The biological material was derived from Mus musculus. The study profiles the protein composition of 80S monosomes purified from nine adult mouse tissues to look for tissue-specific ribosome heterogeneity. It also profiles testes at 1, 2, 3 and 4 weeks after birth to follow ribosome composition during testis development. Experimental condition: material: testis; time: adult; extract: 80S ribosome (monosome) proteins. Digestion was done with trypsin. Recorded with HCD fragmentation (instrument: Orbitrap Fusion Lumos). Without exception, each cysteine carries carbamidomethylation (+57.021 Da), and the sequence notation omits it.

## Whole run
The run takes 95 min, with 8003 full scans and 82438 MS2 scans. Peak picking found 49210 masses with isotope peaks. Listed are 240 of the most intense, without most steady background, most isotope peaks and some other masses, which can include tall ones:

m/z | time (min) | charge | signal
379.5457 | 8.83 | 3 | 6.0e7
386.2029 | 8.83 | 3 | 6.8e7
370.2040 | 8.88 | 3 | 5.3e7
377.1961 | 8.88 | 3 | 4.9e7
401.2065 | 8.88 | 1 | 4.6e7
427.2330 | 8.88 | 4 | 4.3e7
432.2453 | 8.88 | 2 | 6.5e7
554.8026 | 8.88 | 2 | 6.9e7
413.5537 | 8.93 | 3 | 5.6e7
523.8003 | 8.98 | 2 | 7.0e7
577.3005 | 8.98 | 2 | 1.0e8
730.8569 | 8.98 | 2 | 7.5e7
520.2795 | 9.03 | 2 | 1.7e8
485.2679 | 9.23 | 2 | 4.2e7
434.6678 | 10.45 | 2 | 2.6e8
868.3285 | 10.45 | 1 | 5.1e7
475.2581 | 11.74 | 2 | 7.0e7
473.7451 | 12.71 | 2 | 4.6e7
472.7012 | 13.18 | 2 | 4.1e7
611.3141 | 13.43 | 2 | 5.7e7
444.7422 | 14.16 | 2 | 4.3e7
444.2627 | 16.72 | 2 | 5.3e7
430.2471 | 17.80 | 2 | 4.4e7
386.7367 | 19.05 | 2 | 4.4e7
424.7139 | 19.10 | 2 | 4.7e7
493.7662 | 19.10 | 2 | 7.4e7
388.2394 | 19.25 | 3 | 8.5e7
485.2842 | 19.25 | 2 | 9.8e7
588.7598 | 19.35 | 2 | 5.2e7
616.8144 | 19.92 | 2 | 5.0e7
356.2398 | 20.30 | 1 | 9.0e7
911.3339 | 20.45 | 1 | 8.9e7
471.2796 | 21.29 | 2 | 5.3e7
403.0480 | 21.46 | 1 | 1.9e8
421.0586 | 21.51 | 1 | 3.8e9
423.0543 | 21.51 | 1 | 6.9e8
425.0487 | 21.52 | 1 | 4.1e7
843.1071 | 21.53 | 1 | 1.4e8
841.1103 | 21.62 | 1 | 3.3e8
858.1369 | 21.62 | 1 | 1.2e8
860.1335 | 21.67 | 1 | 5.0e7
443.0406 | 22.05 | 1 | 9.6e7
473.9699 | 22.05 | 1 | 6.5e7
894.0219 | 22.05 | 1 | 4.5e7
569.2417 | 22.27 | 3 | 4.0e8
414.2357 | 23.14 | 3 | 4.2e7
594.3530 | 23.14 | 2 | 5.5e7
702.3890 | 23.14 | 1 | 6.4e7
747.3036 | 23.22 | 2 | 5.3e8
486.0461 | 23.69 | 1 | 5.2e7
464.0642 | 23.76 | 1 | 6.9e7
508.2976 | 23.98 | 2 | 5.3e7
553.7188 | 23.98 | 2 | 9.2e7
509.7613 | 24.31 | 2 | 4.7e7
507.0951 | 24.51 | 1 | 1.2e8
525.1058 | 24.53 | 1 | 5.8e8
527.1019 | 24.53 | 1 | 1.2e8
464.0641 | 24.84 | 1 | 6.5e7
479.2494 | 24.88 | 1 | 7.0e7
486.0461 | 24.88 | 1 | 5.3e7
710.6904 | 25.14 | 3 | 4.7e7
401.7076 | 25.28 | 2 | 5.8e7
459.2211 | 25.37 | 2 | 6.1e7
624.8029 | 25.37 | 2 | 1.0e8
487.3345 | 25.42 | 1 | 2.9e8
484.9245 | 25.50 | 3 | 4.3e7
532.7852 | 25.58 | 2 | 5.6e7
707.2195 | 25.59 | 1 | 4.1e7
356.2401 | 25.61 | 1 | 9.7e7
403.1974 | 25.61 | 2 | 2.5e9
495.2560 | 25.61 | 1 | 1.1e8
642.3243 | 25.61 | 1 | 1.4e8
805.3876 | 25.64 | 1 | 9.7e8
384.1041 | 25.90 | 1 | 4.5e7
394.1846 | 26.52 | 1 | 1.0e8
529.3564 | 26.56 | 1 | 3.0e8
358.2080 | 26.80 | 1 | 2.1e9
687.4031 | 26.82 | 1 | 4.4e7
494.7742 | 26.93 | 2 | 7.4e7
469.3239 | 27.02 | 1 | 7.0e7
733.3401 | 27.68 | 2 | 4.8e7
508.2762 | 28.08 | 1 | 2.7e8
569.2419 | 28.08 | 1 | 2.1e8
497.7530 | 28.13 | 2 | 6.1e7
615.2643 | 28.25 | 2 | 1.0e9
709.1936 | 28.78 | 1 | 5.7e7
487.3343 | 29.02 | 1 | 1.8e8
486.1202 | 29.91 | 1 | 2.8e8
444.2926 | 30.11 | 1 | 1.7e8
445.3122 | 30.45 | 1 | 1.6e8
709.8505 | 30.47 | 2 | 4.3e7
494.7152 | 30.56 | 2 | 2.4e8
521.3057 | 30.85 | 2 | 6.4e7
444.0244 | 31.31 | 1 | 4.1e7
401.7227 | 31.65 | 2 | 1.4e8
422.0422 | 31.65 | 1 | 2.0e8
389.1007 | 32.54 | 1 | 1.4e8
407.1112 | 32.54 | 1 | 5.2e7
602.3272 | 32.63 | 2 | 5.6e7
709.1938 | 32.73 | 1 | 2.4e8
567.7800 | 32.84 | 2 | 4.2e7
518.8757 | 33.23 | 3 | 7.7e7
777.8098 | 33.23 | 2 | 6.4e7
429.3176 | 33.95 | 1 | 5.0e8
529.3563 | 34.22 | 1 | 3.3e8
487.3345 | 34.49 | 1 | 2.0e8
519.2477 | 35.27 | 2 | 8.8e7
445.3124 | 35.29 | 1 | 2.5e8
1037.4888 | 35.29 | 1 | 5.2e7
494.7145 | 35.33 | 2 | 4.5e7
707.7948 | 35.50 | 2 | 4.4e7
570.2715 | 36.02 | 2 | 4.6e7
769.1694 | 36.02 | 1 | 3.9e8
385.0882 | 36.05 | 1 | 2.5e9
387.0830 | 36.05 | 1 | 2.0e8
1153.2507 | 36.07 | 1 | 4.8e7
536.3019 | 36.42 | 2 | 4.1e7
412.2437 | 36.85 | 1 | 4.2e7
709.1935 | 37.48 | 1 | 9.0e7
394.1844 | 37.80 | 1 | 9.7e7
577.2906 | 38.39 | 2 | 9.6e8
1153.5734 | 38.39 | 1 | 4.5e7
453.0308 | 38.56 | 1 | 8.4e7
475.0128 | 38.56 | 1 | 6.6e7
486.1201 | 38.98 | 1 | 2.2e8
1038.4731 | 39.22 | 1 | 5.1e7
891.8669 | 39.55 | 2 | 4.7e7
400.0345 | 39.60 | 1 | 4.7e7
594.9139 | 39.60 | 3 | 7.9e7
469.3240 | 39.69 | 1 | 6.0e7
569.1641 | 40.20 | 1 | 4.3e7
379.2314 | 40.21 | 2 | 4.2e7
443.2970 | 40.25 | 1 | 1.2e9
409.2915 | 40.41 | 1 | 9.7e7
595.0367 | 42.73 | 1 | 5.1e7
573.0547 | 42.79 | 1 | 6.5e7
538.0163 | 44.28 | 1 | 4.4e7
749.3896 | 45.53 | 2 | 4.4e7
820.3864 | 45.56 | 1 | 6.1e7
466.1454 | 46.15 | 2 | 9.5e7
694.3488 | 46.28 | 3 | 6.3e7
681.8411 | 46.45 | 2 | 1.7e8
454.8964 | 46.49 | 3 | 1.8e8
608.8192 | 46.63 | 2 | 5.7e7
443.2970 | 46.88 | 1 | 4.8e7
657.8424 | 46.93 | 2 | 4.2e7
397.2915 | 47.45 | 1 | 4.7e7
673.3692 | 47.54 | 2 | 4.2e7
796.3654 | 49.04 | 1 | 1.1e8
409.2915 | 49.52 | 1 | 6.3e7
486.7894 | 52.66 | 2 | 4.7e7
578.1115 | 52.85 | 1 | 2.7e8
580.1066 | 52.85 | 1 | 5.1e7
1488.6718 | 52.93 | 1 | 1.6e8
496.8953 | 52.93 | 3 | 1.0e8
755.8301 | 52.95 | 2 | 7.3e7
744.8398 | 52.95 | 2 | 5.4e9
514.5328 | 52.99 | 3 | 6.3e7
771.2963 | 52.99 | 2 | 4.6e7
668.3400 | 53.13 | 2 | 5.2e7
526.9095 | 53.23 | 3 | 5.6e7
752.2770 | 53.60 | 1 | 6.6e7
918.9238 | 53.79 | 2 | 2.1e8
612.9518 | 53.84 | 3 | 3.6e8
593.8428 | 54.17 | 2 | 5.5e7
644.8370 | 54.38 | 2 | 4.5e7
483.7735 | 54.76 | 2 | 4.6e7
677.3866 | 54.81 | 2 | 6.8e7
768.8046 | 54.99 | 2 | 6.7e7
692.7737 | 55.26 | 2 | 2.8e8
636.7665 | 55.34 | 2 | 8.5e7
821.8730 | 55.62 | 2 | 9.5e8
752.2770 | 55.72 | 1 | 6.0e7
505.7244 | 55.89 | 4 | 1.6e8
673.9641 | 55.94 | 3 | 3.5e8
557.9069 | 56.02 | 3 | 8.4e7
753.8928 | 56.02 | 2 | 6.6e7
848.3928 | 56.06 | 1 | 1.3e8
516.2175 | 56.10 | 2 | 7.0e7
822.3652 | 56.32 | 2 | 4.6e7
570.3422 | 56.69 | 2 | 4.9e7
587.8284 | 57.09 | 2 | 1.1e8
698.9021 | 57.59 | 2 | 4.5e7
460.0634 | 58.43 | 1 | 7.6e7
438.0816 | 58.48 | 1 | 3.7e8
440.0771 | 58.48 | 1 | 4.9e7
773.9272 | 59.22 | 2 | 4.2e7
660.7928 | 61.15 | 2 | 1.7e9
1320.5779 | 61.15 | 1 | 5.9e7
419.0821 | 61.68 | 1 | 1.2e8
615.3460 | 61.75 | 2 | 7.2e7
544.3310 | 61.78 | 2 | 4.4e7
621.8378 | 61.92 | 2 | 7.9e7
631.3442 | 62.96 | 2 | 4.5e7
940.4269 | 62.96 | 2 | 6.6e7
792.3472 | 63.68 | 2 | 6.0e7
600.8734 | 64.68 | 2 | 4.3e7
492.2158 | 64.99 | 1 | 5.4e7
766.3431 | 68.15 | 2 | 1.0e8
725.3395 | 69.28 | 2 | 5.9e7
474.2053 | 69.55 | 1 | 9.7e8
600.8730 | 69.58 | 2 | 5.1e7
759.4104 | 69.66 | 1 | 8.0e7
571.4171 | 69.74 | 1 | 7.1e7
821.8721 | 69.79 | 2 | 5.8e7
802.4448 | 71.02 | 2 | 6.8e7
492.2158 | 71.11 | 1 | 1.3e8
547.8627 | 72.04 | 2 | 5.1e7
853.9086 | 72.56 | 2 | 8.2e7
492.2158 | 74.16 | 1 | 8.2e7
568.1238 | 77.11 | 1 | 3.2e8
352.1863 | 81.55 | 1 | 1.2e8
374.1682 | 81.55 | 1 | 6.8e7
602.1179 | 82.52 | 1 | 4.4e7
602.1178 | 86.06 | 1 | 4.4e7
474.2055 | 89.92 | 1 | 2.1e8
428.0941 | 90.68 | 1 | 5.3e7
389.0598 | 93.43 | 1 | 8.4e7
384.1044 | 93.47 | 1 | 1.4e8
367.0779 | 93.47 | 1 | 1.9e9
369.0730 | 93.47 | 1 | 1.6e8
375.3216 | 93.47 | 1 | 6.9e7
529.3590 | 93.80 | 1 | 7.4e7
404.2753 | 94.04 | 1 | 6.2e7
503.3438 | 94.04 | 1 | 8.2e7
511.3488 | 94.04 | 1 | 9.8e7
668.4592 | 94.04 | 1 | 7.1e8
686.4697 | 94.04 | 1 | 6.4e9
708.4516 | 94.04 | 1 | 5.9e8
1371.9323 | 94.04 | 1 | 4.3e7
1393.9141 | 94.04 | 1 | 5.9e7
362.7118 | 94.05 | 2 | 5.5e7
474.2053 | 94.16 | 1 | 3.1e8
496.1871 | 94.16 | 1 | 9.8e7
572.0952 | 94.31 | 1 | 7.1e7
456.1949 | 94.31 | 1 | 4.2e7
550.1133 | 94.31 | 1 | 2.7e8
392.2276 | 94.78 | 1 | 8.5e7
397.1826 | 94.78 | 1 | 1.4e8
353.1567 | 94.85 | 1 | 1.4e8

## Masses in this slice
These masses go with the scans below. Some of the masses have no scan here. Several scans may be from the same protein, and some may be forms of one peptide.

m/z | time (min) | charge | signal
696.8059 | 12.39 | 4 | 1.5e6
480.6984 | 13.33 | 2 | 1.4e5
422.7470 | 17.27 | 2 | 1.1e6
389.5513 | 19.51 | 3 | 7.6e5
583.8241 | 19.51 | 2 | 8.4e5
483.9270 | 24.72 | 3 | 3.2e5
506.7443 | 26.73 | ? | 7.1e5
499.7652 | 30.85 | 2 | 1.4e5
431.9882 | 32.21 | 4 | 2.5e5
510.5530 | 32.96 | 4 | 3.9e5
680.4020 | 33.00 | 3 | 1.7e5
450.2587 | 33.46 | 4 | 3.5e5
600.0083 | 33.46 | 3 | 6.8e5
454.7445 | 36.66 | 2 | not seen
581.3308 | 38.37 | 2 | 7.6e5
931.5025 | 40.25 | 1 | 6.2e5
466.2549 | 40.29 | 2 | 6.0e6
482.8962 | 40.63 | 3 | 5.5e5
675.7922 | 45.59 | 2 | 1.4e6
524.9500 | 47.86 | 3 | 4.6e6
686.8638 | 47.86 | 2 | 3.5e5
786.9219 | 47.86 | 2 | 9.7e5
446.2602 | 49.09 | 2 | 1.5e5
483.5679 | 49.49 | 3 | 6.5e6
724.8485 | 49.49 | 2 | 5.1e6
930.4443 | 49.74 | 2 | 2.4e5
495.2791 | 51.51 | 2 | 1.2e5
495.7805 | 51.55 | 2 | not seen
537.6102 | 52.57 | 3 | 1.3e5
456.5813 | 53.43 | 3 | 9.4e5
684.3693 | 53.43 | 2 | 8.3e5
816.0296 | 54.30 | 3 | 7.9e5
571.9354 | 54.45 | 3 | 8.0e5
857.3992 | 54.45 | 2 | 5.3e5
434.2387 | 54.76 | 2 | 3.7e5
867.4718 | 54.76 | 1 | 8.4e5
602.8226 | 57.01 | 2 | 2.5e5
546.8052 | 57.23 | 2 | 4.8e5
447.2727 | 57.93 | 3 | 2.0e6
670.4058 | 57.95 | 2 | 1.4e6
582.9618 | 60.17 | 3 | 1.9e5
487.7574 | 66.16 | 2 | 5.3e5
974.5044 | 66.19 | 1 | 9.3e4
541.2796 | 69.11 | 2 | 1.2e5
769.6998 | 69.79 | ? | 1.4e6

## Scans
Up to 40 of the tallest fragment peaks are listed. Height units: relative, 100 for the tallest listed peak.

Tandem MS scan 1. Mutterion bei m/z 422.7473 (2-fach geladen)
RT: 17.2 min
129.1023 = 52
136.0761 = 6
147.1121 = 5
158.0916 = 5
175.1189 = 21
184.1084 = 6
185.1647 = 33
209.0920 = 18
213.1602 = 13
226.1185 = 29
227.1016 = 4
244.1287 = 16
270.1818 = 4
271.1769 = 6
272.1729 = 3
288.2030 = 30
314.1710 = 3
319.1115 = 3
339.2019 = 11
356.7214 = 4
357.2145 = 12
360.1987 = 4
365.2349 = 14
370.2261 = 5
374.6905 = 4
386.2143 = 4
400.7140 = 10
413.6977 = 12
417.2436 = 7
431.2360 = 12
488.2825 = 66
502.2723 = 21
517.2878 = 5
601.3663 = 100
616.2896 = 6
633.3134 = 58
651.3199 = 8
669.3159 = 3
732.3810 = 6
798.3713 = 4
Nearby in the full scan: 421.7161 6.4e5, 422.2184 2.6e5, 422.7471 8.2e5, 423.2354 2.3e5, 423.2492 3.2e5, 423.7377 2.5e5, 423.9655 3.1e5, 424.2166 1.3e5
What each peak is: y1+ 175.12; y2+ 288.20; y3+ 417.24; y4+ 488.28; y5+ 601.37; y6++ 365.23; b2+ 244.13; b3+ 357.21; y1-NH3+ 158.09; y2-NH3+ 271.18; y6-NH3++ 356.72; b2-H2O+ 226.12; b2-NH3+ 227.10; b3-H2O+ 339.20; int(LAE) 314.17
Putative peptide: DKLAELR (very high, 99%)
Likely also present: LVMAAANR [z=2] - b2+ 213.16; y3+ 360.20; y4+ 431.24; y5+ 502.27; y6+ 633.31; y7+ 732.38

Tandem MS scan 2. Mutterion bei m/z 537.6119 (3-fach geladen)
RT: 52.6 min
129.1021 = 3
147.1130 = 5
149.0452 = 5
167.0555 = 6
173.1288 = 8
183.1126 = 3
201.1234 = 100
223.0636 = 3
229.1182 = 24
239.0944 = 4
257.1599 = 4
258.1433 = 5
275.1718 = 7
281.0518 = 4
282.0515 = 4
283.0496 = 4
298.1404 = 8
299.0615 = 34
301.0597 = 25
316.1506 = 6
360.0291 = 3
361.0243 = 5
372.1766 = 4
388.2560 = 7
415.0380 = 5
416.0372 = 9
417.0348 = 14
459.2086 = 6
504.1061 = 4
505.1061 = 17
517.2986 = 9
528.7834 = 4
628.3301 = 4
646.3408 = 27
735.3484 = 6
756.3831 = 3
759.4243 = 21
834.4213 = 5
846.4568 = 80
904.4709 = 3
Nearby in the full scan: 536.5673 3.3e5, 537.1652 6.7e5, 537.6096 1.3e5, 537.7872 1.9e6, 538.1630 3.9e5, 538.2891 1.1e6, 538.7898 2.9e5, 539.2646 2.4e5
What each peak is: y8+ 904.47; y13++ 756.38
Putative peptide: VWGNHLCGATLLNR (low, 60%)
Likely also present: DLSLEEIQK [z=2] - y1+ 147.11; b2+ 229.12; y2+ 275.17; b3+ 316.15; y3+ 388.26; y4+ 517.30; y5+ 646.34; y6+ 759.42; y7+ 846.46

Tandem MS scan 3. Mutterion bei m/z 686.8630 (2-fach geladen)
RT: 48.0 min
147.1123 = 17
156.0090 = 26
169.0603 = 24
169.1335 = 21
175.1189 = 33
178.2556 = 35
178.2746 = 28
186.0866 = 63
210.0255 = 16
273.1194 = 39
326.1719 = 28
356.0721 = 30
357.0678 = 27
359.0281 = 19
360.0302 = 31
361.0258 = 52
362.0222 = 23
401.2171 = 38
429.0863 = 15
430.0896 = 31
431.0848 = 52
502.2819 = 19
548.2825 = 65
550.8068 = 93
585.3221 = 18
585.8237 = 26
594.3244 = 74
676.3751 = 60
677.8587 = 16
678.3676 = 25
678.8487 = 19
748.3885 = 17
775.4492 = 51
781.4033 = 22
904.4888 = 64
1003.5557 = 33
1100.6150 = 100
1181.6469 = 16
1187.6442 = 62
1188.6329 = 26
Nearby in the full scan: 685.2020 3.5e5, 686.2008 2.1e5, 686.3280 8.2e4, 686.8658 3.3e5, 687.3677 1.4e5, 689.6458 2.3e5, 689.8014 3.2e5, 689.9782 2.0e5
What each peak is: y1+ 175.12; y3+ 401.22; y4+ 548.28; y5+ 676.38; y6+ 775.45; y7+ 904.49; y8+ 1003.56; y8++ 502.28; y9+ 1100.62; y9++ 550.81; y10+ 1187.64; y10++ 594.32; b2+ 186.09; b3+ 273.12; y10-H2O++ 585.32; b2-NH3+ 169.06; prec-H2O++ 677.86; int(PVE) 326.17
Putative peptide: GQSPVEVKFPER (very high, 99%)

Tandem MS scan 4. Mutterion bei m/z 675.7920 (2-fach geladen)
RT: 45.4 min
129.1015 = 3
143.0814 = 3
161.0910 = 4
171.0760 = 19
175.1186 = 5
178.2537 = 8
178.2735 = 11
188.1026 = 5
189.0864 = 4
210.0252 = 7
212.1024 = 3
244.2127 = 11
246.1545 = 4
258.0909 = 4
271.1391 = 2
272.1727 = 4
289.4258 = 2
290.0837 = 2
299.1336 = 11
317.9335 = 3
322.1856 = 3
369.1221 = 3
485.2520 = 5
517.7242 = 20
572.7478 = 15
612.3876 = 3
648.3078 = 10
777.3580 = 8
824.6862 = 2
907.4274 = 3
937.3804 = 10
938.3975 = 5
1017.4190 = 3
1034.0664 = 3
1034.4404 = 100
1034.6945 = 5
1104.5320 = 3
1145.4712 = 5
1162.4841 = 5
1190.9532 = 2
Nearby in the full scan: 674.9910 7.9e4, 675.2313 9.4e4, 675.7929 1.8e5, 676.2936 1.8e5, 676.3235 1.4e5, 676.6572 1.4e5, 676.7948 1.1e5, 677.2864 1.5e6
What each peak is: y1+ 175.12; y2+ 322.19; y3+ 485.25; y4+ 648.31; y5+ 777.36; y6+ 937.38; y7+ 1034.44; y7++ 517.72; y8+ 1162.48; b2+ 189.09; y7-NH3+ 1017.42; y8-NH3+ 1145.47; y8-H2O++ 572.75; b2-H2O+ 171.08; b3-H2O+ 299.13; a2+ 161.09; int(PC) 258.09
Putative peptide: STQPCEYYFR (very high, 99%)

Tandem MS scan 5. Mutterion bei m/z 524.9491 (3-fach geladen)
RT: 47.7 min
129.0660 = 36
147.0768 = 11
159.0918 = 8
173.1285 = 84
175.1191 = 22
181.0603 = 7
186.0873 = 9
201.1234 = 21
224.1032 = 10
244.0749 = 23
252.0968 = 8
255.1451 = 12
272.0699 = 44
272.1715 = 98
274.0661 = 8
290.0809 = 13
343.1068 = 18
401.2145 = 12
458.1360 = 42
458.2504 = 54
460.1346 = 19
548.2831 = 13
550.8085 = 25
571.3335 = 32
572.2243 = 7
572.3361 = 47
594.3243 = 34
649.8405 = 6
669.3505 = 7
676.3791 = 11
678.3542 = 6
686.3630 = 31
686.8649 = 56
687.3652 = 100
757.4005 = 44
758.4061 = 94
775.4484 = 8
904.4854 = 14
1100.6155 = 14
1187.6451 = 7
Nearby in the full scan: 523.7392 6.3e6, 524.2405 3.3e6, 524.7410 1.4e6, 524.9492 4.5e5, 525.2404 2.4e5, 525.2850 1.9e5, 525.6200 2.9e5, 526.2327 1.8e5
Relative to scan 3, the neutral mass is about 200.11 Da heavier. The two peak together, so the shorter may have broken off the longer in the ion source. The peaks in common include that scan's y4+, y5+, y6+, y7+, y9+, y9++, y10+ and y10++.
What each peak is: y1+ 175.12; y3+ 401.21; y4+ 548.28; y5+ 676.38; y6+ 775.45; y7+ 904.49; y9+ 1100.62; y9++ 550.81; y10+ 1187.65; y10++ 594.32; y12++ 686.86; b2+ 201.12; b7+ 669.35; y11-NH3++ 649.84; y12-NH3++ 678.35; a2+ 173.13
Putative peptide: SLGQSPVEVKFPER (high, 95%)

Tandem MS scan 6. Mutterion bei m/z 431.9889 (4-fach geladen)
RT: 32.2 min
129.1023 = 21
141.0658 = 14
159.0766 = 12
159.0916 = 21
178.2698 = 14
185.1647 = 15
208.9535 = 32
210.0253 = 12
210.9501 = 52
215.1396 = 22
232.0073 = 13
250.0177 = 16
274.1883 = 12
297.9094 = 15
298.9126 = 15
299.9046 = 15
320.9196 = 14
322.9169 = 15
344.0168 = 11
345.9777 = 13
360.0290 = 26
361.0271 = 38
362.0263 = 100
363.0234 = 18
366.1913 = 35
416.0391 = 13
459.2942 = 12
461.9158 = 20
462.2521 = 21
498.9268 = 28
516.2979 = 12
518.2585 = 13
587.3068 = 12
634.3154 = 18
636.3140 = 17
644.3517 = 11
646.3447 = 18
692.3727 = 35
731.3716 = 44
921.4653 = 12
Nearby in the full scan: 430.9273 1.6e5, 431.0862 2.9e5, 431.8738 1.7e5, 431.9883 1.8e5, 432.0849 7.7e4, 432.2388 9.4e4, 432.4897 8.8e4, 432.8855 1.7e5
What each peak is: y2+ 274.19; y4+ 518.26; y5+ 646.34; y9++ 587.31; y11++ 692.37; y11+++ 461.92; a2+ 185.16; y11+++ isotope 462.25
Putative peptide: VIEPLKDFHKDEVR (high, 90%)

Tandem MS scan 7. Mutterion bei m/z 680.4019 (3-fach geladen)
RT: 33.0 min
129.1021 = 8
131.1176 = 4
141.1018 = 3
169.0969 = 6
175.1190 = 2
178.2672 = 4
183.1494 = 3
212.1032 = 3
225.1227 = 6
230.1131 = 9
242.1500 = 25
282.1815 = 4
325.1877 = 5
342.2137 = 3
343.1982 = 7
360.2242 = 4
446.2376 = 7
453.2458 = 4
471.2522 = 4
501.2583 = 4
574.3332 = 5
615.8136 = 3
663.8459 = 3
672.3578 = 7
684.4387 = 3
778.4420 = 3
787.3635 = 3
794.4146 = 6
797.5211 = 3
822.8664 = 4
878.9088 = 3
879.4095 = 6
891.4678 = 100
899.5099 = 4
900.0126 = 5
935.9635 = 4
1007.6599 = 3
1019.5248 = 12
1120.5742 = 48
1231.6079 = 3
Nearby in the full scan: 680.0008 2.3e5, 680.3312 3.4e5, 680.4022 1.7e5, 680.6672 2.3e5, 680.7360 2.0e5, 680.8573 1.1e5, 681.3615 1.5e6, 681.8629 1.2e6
What each peak is: y6+ 684.44; y7+ 797.52; y9+ 1007.66; y14++ 778.44; y16++ 899.51; y1-H2O+ 129.10; y16++ isotope 900.01
Putative peptide: IKELTSICSPIISKPKPK (high, 90%)
Likely also present: IQTQPGYANTLR [z=2] - y1+ 175.12; b2+ 242.15; b3+ 343.20; b4+ 471.25; y5+ 574.33; y7+ 794.41; y8+ 891.47; y9+ 1019.52; y10+ 1120.57

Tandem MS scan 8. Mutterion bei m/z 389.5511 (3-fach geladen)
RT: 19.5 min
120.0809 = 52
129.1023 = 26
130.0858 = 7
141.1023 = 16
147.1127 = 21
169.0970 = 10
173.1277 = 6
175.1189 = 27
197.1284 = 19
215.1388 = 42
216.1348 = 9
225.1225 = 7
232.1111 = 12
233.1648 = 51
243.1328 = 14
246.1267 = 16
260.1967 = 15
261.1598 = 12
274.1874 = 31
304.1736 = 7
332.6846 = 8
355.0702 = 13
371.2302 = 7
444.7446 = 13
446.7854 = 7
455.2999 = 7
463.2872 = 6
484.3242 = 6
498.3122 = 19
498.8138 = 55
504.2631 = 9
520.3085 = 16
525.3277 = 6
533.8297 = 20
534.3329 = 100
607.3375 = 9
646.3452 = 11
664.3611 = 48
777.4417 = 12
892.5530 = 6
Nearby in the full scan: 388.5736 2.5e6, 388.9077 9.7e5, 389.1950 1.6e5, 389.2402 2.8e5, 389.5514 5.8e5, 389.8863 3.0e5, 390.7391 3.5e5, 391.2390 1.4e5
What each peak is: y1+ 147.11; y4+ 463.29; y5+ 520.31; y6+ 607.34; y6++ 304.17; y7+ 664.36; y7++ 332.68; y8+ 777.44; b2+ 261.16; y1-H2O+ 129.10; y1-NH3+ 130.09; y7-H2O+ 646.35; y9-H2O++ 444.74; a2+ 233.16; F immonium 120.08
Putative peptide: FIEIGSGTSKK (very high, 99%)

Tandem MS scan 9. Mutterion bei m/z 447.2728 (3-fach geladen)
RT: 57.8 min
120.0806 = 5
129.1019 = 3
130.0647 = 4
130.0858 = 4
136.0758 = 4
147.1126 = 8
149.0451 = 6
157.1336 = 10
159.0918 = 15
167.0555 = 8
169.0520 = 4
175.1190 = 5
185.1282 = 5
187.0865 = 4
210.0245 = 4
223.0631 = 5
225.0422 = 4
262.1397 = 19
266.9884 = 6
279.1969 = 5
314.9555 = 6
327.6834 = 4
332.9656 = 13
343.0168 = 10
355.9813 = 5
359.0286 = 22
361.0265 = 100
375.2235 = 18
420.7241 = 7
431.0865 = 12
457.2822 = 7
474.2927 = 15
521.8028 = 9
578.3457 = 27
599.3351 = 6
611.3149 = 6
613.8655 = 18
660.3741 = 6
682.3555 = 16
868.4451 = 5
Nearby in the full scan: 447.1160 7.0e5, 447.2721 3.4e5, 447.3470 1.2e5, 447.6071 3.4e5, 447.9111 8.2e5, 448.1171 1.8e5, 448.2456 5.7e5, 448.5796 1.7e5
What each peak is: y1+ 175.12; y4++ 279.20; y7++ 457.28; y8++ 521.80; y9++ 578.35; y10++ 613.87; b2+ 185.13; a2+ 157.13
Putative peptide: LALEQIDLIRR (very high, 99%)

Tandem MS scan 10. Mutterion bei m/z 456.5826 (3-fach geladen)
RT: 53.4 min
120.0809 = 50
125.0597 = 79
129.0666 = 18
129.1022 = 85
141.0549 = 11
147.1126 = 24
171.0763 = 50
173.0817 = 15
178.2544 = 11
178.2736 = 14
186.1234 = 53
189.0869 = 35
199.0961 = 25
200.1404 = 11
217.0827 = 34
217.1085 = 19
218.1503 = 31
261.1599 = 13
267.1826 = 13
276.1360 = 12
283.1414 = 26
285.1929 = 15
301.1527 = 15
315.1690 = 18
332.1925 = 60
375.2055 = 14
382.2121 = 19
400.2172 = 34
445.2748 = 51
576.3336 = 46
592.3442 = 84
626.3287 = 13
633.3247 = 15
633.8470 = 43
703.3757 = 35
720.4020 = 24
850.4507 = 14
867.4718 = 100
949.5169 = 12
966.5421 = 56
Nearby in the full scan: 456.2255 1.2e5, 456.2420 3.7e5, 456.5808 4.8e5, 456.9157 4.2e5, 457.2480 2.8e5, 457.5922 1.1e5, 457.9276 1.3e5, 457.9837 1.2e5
What each peak is: y1+ 147.11; y2+ 218.15; y3+ 332.19; y4+ 445.27; y5+ 592.34; y6+ 720.40; y7+ 867.47; y8+ 966.54; y10++ 576.33; y11++ 633.85; b2+ 217.08; y1-H2O+ 129.10; y2-H2O+ 200.14; y3-NH3+ 315.17; y6-NH3+ 703.38; y7-NH3+ 850.45; y8-NH3+ 949.52; a2+ 189.09; int(GK) 186.12; int(FL) 261.16; int(FQ) 276.14; int(GKV) 285.19; int(DGK) 301.15; int(VFQ) 375.21; int(DGKV) 400.22; F immonium 120.08
Putative peptide: TDGKVFQFLNAK (very high, 99%)

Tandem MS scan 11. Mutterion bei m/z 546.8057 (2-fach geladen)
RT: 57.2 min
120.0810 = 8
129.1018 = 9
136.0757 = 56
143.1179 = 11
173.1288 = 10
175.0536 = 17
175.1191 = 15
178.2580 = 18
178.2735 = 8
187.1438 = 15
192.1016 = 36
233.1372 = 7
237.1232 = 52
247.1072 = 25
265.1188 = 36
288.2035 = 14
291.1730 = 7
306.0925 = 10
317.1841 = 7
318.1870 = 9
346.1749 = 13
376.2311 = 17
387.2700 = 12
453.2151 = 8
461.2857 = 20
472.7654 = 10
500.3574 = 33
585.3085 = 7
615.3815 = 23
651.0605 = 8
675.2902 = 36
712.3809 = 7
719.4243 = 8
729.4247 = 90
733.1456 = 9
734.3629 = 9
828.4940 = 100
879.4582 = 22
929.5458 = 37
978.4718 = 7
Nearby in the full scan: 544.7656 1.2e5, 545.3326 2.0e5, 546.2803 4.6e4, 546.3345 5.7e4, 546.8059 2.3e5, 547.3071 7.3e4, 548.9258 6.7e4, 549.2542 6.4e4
What each peak is: y1+ 175.12; y2+ 288.20; y3+ 387.27; y4+ 500.36; y5+ 615.38; y6+ 729.42; y7+ 828.49; y8+ 929.55; b2+ 265.12; b2-H2O+ 247.11; b3-H2O+ 346.17; a2+ 237.12; Y immonium 136.08
Putative peptide: YTVNDLVLR (very high, 99%)

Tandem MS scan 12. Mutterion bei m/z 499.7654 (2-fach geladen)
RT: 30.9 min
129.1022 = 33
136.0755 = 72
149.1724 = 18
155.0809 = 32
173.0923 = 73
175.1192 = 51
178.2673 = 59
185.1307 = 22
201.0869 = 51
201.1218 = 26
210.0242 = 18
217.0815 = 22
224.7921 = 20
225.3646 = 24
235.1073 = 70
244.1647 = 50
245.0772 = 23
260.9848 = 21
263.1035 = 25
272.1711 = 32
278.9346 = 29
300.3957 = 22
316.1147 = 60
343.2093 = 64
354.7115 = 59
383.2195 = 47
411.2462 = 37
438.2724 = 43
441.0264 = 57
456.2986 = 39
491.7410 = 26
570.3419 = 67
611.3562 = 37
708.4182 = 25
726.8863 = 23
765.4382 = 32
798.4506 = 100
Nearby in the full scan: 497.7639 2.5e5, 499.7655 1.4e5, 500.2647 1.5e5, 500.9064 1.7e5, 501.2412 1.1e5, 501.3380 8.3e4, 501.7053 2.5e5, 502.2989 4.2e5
What each peak is: y1+ 175.12; y2+ 272.17; y3+ 343.21; y4+ 456.30; y5+ 570.34; y7+ 798.45; b2+ 201.09; b3+ 316.11; a2+ 173.09
Putative peptide: AEDLNIAPR (very high, 99%)

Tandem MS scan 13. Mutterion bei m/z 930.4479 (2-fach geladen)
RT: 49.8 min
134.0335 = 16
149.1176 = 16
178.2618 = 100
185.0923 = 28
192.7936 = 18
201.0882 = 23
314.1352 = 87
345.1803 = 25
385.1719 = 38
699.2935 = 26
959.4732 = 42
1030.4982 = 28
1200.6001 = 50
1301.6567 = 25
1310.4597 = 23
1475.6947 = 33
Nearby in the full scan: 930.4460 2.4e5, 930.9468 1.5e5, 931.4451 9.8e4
What each peak is: y8+ 959.47; y9+ 1030.50; y11+ 1200.60; y12+ 1301.66; b2+ 185.09; b3+ 314.14; b4+ 385.17; y3-H2O+ 345.18; b8-H2O+ 699.29; int(AE) 201.09
Putative peptide: (ac)-AAEASSTGLASCHLVESK (high, 90%)

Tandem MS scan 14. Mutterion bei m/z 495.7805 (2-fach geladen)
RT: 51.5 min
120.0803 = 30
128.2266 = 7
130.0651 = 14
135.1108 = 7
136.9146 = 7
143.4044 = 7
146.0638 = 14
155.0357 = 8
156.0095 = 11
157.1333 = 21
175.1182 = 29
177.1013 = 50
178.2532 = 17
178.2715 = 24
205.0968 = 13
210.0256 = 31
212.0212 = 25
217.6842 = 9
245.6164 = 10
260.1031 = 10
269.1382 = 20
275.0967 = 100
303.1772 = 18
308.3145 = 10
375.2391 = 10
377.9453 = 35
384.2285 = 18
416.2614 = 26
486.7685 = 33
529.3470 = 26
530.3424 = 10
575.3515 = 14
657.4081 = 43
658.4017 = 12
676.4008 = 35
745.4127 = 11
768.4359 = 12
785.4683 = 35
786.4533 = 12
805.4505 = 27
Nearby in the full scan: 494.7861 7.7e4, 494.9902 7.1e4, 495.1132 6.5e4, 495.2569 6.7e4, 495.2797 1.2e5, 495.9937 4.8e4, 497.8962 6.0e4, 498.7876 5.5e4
What each peak is: y1+ 175.12; y2+ 303.18; y3+ 416.26; y4+ 529.35; y5+ 657.41; y6+ 785.47; b2+ 205.10; y6-NH3+ 768.44; a2+ 177.10; prec-NH3++ 486.77; F immonium 120.08
Putative peptide: GFQQLLQR selected as M+1 (very high, 99%)

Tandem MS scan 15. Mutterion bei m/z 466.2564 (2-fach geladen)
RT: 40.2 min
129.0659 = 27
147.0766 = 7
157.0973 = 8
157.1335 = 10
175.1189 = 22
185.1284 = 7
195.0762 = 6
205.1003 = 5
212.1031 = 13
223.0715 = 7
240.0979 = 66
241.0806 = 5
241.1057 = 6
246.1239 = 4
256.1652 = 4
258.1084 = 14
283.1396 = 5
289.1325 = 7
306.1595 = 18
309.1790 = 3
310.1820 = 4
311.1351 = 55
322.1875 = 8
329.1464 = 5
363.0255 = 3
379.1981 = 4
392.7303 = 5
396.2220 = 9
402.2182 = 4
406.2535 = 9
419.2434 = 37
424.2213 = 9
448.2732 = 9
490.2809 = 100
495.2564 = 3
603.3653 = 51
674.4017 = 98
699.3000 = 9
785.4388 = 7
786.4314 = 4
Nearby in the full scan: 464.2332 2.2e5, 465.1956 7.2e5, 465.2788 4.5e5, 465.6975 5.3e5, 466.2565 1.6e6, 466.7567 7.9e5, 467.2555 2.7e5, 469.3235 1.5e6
What each peak is: y1+ 175.12; y2+ 306.16; y3+ 419.24; y4+ 490.28; y5+ 603.37; y6+ 674.40; b2+ 258.11; b3+ 329.15; y2-NH3+ 289.13; y3-NH3+ 402.22; y7-NH3+ 785.44; b2-H2O+ 240.10; b2-NH3+ 241.08; b3-H2O+ 311.14; b4-H2O+ 424.22; b5-H2O+ 495.26; int(AL-CO) 157.13; int(AL) 185.13; int(ALA) 256.17
Putative peptide: EQALALMR (very high, 99%)

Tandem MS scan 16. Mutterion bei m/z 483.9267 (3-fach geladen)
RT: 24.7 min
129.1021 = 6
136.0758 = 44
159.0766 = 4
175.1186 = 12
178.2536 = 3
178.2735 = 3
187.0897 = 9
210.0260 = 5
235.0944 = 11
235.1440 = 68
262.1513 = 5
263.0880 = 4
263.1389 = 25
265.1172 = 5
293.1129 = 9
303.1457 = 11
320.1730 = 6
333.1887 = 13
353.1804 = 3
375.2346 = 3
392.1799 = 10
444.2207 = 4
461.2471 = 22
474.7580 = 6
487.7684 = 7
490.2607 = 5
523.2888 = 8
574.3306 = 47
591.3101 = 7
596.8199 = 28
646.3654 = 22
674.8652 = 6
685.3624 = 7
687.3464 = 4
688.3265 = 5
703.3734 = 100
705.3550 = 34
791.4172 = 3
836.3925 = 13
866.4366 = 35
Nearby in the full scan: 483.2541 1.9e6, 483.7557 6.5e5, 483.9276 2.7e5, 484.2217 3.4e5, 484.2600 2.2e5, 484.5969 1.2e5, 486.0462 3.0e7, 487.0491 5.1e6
What each peak is: y1+ 175.12; y2+ 262.15; y5+ 574.33; y8++ 461.25; y11++ 596.82; y12++ 646.37; b2+ 159.08
Putative peptide: GTVASLTM(ox)VALQSR (high, 85%)
Likely also present: MMNTDLSR [z=2] - b2+ 263.09; y3+ 375.23; y4+ 490.26; y5+ 591.31; y6+ 705.36; y7+ 836.39

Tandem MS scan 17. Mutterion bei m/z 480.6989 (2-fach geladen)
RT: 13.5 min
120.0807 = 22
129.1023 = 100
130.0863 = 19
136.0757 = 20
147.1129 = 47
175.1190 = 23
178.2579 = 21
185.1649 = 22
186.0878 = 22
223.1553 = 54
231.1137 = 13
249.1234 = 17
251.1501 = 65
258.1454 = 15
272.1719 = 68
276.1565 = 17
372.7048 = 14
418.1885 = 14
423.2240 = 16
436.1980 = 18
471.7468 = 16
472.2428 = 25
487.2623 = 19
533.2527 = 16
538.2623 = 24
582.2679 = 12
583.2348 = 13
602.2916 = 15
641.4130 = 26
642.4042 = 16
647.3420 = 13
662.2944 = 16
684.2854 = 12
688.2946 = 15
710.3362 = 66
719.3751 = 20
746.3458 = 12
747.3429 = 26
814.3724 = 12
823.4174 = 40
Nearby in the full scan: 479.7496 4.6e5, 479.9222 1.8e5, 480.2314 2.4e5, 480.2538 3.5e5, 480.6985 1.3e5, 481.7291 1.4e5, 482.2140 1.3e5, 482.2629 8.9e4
What each peak is: y1+ 175.12; y3+ 436.20; y4+ 583.23; y5+ 684.29; y3-H2O+ 418.19; a2+ 249.12; F immonium 120.08
Putative peptide: EFTM(ox)TCR (high, 90%)
Likely also present: HLTGEFEK [z=2] - y1+ 147.11; b2+ 251.15; y2+ 276.16; y3+ 423.22; b5+ 538.26; y6+ 710.34; b7+ 814.37; y7+ 823.42

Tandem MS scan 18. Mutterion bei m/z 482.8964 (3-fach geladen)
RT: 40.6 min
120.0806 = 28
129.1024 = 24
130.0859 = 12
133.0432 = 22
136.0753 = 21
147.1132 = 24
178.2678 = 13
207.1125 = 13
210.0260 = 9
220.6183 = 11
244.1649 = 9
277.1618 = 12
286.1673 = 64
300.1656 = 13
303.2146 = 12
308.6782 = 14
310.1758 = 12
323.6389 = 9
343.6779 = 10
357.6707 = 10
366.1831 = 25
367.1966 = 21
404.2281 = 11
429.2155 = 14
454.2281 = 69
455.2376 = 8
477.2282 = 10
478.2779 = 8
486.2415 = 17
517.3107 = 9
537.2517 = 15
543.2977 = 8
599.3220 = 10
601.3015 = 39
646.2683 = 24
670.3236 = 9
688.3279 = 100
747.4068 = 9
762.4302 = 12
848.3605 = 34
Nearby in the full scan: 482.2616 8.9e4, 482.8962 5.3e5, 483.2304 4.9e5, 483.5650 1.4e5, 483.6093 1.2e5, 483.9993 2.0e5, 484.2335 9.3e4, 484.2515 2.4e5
What each peak is: y1+ 147.11; y2+ 310.18; y3+ 367.20; y4+ 454.23; y5+ 601.30; y6+ 688.33; y7+ 848.36; b4+ 486.24; b5+ 599.32; b5++ 300.17; y1-H2O+ 129.10; y1-NH3+ 130.09; y6-H2O+ 670.32; prec-NH3+++ 477.23; F immonium 120.08; C(cam) immonium 133.04; Y immonium 136.08
Putative peptide: M(ox)KVE(-h2o)LCSFSGYK (high, 85%)

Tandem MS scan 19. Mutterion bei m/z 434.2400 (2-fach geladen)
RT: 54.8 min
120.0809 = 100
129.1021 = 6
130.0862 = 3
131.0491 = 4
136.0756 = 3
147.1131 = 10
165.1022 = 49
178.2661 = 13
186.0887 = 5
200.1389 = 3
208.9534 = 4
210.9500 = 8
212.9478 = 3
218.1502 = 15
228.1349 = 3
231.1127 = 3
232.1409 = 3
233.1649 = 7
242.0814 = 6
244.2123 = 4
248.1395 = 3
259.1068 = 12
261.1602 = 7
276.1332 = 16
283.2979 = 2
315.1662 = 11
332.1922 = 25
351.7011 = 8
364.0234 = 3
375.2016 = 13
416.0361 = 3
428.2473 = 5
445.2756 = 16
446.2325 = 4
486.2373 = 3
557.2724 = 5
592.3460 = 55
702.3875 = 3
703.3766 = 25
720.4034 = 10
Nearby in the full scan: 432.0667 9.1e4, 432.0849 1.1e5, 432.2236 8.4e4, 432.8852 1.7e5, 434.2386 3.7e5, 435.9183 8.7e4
Compared with scan 10, this peptide measures about 500.26 Da lighter. The peaks in common include that scan's y1+, y2+, y3+, y4+, y5+ and y6+.
What each peak is: y1+ 147.11; y2+ 218.15; y3+ 332.19; y4+ 445.28; y5+ 592.35; y6+ 720.40; b2+ 276.13; y1-H2O+ 129.10; y1-NH3+ 130.09; y2-H2O+ 200.14; y3-NH3+ 315.17; y4-NH3+ 428.25; y6-NH3+ 703.38; b2-NH3+ 259.11; a2+ 248.14; int(NA) 186.09; int(LN) 228.13; int(FL-CO) 233.16; int(FL) 261.16; int(FLN) 375.20; F immonium 120.08
Putative peptide: FQFLNAK (very high, 99%)

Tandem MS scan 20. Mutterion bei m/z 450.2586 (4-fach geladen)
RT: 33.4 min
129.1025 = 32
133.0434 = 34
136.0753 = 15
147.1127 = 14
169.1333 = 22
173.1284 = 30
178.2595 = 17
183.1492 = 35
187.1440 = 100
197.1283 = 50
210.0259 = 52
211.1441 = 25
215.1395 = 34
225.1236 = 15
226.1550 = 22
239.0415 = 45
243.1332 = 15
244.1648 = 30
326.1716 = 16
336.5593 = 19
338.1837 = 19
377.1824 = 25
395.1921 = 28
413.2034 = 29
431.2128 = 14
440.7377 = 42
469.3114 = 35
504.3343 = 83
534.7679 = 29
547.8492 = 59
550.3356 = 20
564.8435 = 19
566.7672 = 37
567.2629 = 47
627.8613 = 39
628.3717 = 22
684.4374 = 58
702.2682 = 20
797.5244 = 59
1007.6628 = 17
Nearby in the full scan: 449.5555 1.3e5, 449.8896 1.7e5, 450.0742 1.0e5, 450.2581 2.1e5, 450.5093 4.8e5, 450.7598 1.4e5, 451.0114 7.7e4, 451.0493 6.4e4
Relative to scan 7, the neutral mass is about 241.18 Da lighter. Recurring here: that scan's y6+, y7+ and y9+.
What each peak is: y1+ 147.11; y2+ 244.16; y4+ 469.31; y6+ 684.44; y7+ 797.52; y9+ 1007.66; y9++ 504.33; y9+++ 336.56; y10++ 547.85; y11++ 627.86; b2+ 243.13; b4+ 431.21; y1-H2O+ 129.10; y2-H2O+ 226.16; b2-H2O+ 225.12; b3-H2O+ 326.17; b4-H2O+ 413.20; a2+ 215.14; int(PI-CO) 183.15; int(PI) 211.14; C(cam) immonium 133.04
Putative peptide: ELTSICSPIISKPKPK (very high, 99%)

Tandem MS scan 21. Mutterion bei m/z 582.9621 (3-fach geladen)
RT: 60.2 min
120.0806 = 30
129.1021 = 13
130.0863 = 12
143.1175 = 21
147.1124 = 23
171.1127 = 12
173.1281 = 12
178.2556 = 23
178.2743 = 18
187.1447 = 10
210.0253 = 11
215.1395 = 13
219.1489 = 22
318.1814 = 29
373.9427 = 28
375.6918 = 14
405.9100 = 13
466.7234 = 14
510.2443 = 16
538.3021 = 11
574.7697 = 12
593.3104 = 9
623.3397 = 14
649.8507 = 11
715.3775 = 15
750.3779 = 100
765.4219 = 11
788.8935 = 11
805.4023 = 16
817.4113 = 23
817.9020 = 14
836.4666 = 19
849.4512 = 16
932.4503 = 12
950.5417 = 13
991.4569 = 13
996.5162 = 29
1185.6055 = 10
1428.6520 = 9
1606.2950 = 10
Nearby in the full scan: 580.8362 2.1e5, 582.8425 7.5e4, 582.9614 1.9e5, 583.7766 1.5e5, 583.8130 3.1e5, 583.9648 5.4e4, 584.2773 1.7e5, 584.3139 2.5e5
What each peak is: y1+ 147.11; y11+ 1185.61; y11++ 593.31; y12++ 649.85; y13++ 715.38; y14++ 788.89; y15++ 817.41; b2+ 171.11; y1-H2O+ 129.10; y1-NH3+ 130.09; a2+ 143.12
Putative peptide: LGM(ox)MIDLSHASDTLVK (moderate, 70%) or LGMM(ox)IDLSHASDTLVK (very low, 20%)
These differ only in where the modification sits.
Likely also present: AVFVPDIYSR [z=2] - b3+ 318.18; y4+ 538.30; y6+ 750.38; y7+ 849.45; y8+ 996.52

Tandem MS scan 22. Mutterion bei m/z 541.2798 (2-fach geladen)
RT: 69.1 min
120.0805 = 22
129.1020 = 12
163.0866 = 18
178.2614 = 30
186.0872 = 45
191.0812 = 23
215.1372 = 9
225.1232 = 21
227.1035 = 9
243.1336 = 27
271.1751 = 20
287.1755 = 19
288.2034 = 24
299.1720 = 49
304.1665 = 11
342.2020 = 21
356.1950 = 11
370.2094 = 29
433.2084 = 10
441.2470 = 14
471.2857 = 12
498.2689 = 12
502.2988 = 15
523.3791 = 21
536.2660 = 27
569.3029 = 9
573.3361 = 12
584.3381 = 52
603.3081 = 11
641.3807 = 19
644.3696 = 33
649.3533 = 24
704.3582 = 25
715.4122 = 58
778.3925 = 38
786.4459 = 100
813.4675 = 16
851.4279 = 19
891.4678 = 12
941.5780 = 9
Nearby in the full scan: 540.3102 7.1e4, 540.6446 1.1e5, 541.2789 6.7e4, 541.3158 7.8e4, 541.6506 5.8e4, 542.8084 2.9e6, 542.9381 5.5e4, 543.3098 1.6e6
What each peak is: y6+ 536.27; y7+ 649.35; y8+ 778.39; y9+ 891.47; b1+ 191.08; b2+ 304.17; b3+ 433.21; b5+ 603.31; y1-H2O+ 129.10; a1+ 163.09; F immonium 120.08
Putative peptide: (carb)-FIEIGSGTSK (high, 90%)

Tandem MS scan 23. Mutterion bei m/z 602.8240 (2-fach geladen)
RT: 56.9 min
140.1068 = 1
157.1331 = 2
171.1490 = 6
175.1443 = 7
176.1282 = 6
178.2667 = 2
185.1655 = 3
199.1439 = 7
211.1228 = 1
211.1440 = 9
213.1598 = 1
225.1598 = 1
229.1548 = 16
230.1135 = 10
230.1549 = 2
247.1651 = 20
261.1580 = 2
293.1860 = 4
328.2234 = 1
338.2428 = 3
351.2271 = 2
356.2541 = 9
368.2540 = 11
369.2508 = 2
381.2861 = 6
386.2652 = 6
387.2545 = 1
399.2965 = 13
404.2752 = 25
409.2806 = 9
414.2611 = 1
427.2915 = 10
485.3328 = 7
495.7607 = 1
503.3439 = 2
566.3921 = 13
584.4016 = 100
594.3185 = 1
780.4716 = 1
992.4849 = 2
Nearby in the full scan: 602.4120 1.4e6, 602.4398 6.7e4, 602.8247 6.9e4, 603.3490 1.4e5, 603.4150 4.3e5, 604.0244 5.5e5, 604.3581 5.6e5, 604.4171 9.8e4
What each peak is: y8+ 992.48; b2+ 213.16; a2+ 185.17; prec-NH3++ 594.32
Putative peptide: VLMENVFQPK (low, 60%)

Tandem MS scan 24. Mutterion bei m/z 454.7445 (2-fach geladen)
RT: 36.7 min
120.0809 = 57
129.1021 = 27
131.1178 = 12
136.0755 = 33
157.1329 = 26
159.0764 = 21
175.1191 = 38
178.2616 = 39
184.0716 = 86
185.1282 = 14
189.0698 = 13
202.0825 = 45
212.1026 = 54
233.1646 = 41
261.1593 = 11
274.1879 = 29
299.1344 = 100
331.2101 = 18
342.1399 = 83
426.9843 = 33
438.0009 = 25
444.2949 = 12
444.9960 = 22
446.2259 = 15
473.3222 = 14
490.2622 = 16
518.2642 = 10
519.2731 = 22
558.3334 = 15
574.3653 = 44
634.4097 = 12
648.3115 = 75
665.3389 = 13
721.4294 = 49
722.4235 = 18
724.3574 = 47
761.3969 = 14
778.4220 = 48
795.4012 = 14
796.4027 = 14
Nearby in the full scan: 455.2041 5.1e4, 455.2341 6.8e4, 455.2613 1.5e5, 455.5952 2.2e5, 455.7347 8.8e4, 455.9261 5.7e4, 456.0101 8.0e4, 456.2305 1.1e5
What each peak is: y1+ 175.12; y2+ 274.19; y4+ 490.26; y6+ 724.36; y7+ 795.40; b2+ 185.13; a2+ 157.13; F immonium 120.08
Putative peptide: LASFTDVR (very high, 98%)
Likely also present: MGYNIGVR [z=2] - b2+ 189.07; y3+ 331.21; y4+ 444.29; y5+ 558.33; y7+ 778.42

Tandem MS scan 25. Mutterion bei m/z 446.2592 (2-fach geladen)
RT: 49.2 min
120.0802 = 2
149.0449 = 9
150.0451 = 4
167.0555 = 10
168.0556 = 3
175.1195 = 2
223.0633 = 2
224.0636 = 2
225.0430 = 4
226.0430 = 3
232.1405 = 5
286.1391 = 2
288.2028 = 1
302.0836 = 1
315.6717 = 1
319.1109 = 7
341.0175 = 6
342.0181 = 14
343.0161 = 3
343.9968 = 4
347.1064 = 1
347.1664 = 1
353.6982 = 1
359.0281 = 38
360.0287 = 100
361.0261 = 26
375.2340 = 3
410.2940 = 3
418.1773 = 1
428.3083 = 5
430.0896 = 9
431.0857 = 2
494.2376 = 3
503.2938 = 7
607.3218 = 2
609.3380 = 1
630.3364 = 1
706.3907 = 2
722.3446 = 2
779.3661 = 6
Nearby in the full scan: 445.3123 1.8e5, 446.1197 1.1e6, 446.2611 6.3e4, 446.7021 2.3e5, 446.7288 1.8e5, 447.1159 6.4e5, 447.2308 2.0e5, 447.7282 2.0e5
What each peak is: no assignments
Putative peptide: no reliable match

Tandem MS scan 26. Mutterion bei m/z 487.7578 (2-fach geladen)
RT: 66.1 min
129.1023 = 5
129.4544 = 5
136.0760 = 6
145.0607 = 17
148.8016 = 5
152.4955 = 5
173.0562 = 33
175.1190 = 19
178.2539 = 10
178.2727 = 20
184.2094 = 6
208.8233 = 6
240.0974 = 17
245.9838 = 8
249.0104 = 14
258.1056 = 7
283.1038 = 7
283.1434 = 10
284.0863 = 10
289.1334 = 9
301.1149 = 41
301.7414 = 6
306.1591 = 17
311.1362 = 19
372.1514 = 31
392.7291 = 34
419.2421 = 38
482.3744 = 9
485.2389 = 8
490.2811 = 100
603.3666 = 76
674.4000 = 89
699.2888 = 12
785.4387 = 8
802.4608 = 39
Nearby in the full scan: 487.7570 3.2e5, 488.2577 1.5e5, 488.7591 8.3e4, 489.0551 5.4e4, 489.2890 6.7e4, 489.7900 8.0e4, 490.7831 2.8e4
Compared with scan 15, this peptide measures about 43.00 Da heavier. Recurring here: that scan's y1+, y2+, y3+, y4+, y5+ and y6+. Shifted by that mass: that scan's b2+ to 301.11, b3+ to 372.15.
What each peak is: y1+ 175.12; y2+ 306.16; y3+ 419.24; y4+ 490.28; y5+ 603.37; y6+ 674.40; y7+ 802.46; b1+ 173.06; b2+ 301.11; b3+ 372.15; b4+ 485.24; y2-NH3+ 289.13; y7-NH3+ 785.44; b2-H2O+ 283.10; b2-NH3+ 284.09; a1+ 145.06
Putative peptide: (carb)-EQALALMR (high, 90%)

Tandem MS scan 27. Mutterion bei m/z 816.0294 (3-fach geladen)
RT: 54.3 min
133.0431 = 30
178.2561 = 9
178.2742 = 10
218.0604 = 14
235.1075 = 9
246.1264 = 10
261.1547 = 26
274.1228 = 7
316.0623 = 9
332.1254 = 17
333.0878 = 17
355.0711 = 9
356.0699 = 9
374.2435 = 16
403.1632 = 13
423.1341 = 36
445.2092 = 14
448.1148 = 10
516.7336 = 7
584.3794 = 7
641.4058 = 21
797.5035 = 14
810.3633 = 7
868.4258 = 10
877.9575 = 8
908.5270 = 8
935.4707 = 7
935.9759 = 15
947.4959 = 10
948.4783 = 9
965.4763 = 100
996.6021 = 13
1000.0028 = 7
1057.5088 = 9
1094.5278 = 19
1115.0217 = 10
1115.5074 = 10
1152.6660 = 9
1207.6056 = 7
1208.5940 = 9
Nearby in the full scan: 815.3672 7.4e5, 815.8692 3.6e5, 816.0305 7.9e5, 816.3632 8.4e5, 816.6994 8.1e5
What each peak is: y2+ 261.15; y3+ 374.24; y5+ 584.38; y6+ 641.41; y17++ 877.96; y18++ 935.47; y19++ 1000.00; y20++ 1057.51; y21++ 1115.02; b2+ 218.06; b3+ 333.09; b4+ 448.11; y9-NH3+ 908.53; a1+ 133.04; prec-NH3+++ 810.36; int(DCF) 423.13; y18++ isotope 935.98
Putative peptide: CGDDEDCFTGHGVAQGVGPIINK (very high, 99%)

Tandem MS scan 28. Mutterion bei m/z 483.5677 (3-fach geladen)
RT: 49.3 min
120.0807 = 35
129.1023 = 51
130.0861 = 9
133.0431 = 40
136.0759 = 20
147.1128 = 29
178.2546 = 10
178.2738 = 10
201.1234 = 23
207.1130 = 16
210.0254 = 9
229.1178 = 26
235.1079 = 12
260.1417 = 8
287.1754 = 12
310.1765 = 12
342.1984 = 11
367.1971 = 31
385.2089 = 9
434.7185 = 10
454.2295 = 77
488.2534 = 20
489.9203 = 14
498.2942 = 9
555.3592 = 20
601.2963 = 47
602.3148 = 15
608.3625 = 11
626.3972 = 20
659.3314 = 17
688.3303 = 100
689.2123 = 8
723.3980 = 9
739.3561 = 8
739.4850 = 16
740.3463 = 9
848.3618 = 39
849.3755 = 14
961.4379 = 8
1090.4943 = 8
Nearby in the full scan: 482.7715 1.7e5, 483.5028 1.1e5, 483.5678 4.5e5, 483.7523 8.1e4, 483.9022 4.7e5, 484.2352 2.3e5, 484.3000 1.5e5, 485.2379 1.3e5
Relative to scan 18, this peptide measures about 2.01 Da heavier. Recurring here: that scan's y1+, y2+, y3+, y4+, y5+, y6+ and y7+. Shifted by that mass: scan 18's b4+ to 488.25.
What each peak is: y1+ 147.11; y2+ 310.18; y3+ 367.20; y4+ 454.23; y5+ 601.30; y6+ 688.33; y7+ 848.36; y8+ 961.44; y9+ 1090.49; y11++ 659.33; b2+ 260.14; b4+ 488.25; y1-H2O+ 129.10; y1-NH3+ 130.09; int(VE-CO) 201.12; int(SF-CO) 207.11; int(VE) 229.12; int(SF) 235.11; F immonium 120.08; C(cam) immonium 133.04; Y immonium 136.08
Putative peptide: MKVELCSFSGYK (very high, 99%)

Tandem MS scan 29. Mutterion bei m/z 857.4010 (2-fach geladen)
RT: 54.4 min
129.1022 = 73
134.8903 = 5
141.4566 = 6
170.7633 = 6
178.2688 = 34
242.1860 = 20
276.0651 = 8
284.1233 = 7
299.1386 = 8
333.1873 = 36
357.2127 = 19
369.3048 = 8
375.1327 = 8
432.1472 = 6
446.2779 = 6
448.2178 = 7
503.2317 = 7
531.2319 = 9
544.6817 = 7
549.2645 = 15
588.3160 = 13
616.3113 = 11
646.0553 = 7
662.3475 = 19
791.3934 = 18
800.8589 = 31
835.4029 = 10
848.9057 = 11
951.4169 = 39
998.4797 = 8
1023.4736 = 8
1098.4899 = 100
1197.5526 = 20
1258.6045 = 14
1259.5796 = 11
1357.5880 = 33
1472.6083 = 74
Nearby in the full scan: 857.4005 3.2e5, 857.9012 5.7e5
What each peak is: y3+ 333.19; y4+ 448.22; y5+ 549.26; y6+ 662.35; y7+ 791.39; y8+ 951.42; y9+ 1098.49; y10+ 1197.55; y11+ 1357.59; y12+ 1472.61; y13++ 800.86; b2+ 242.19; b3+ 357.21; b5+ 616.31; a5+ 588.32; int(DC) 276.07; int(DCV) 375.13; int(KDCV) 503.23
Putative peptide: IKDCVFCELTDSAR (very high, 99%)

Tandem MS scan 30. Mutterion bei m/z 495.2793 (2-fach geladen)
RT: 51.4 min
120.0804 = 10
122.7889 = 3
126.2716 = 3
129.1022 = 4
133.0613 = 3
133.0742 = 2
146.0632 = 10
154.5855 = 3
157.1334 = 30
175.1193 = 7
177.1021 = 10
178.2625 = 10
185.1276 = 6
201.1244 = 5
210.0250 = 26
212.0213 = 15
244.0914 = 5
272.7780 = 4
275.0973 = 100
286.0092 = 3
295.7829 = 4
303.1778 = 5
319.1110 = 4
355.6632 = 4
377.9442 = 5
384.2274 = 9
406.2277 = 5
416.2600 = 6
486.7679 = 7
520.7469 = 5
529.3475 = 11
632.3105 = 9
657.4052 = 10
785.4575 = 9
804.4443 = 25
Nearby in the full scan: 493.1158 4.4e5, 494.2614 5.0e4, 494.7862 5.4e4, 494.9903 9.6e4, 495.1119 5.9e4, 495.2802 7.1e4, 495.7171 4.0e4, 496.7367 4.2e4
What each peak is: y1+ 175.12; y2+ 303.18; y3+ 416.26; y4+ 529.35; y5+ 657.41; y6+ 785.46; a2+ 177.10; prec-NH3++ 486.77; F immonium 120.08
Putative peptide: GFQQLLQR (very high, 99%)

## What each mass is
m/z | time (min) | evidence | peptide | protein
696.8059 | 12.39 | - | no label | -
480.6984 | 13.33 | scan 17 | EFTM(ox)TCR | Tarbp2
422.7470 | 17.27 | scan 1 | DKLAELR | Hyou1
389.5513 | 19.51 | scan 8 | FIEIGSGTSKK | Tarbp2
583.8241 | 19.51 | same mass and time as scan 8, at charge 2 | FIEIGSGTSKK | Tarbp2
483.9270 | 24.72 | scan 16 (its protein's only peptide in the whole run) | GTVASLTM(ox)VALQSR | Plxna3 (rests on one peptide)
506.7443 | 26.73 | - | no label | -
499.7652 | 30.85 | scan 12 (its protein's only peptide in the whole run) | AEDLNIAPR | Ado (rests on one peptide)
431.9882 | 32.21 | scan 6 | VIEPLKDFHKDEVR | Gmps
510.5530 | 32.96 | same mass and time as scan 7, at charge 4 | IKELTSICSPIISKPKPK | Hspa4
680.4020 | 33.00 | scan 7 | IKELTSICSPIISKPKPK | Hspa4
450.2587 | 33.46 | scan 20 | ELTSICSPIISKPKPK | Hspa4
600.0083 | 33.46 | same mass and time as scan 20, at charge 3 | ELTSICSPIISKPKPK | Hspa4
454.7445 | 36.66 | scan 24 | LASFTDVR | Dnai4
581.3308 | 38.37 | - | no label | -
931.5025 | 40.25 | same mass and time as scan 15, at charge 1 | EQALALMR | Dpep3
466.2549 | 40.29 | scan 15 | EQALALMR | Dpep3
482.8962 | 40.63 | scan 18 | M(ox)KVE(-h2o)LCSFSGYK | Rpl24
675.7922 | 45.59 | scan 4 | STQPCEYYFR | Cox6b2
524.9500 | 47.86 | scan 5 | SLGQSPVEVKFPER | Dpep3
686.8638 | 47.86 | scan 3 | GQSPVEVKFPER | Dpep3
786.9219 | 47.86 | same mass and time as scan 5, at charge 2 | SLGQSPVEVKFPER | Dpep3
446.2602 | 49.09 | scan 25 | no label | -
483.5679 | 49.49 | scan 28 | MKVELCSFSGYK | Rpl24
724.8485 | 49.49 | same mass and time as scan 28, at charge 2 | MKVELCSFSGYK | Rpl24
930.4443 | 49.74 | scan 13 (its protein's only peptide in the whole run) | (ac)-AAEASSTGLASCHLVESK | Rnf17 (rests on one peptide)
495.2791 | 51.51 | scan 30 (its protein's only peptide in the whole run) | GFQQLLQR | Serpina5 (rests on one peptide)
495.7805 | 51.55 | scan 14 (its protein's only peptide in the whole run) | GFQQLLQR selected as M+1 | Serpina5 (rests on one peptide)
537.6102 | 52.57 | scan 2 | VWGNHLCGATLLNR (uncertain) | Prss21, if the peptide is right
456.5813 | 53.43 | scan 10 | TDGKVFQFLNAK | Rpl24
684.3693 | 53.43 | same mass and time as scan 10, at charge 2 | TDGKVFQFLNAK | Rpl24
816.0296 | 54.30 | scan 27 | CGDDEDCFTGHGVAQGVGPIINK | Spaca4
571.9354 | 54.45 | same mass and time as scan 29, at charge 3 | IKDCVFCELTDSAR | Spaca4
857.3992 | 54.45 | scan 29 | IKDCVFCELTDSAR | Spaca4
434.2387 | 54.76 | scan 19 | FQFLNAK | Rpl24
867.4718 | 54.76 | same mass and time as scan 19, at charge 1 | FQFLNAK | Rpl24
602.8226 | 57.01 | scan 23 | VLMENVFQPK (uncertain) | Dnai4, if the peptide is right
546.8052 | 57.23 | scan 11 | YTVNDLVLR | Cyp11a1
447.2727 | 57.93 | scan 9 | LALEQIDLIRR | Dpep3
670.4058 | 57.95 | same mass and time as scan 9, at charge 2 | LALEQIDLIRR | Dpep3
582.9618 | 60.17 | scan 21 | LGM(ox)MIDLSHASDTLVK (site uncertain) | Dpep3
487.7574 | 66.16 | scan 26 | (carb)-EQALALMR | Dpep3
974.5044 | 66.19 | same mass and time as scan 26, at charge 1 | (carb)-EQALALMR | Dpep3
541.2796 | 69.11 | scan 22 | (carb)-FIEIGSGTSK | Tarbp2
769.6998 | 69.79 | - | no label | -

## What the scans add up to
- Scans 3, 5, 9, 15, 21 and 26: 5 peptides of Dipeptidase 3 (Dpep3, Q9DA79). These scans cover residues 79-86, 153-163, 258-273 and 412-425 of its 493 residues.
- Scans 7 and 20: 2 peptides of Heat shock 70 kDa protein 4 (Hspa4, Q61316). These scans cover residues 773-790 of its 841 residues.
- Scans 8, 17 and 22: 3 peptides of RISC-loading complex subunit TARBP2 (Tarbp2, P97473). These scans cover residues 190-196 and 200-210 of its 365 residues.
- Scans 10, 18, 19 and 28: 3 peptides of Large ribosomal subunit protein eL24 (Rpl24, Q8BP67). These scans cover residues 1-12 and 24-35 of its 157 residues.
- Scans 27 and 29: 2 peptides of Sperm acrosome membrane-associated protein 4 (Spaca4, Q80ZQ0). These scans cover residues 20-33 and 41-63 of its 127 residues.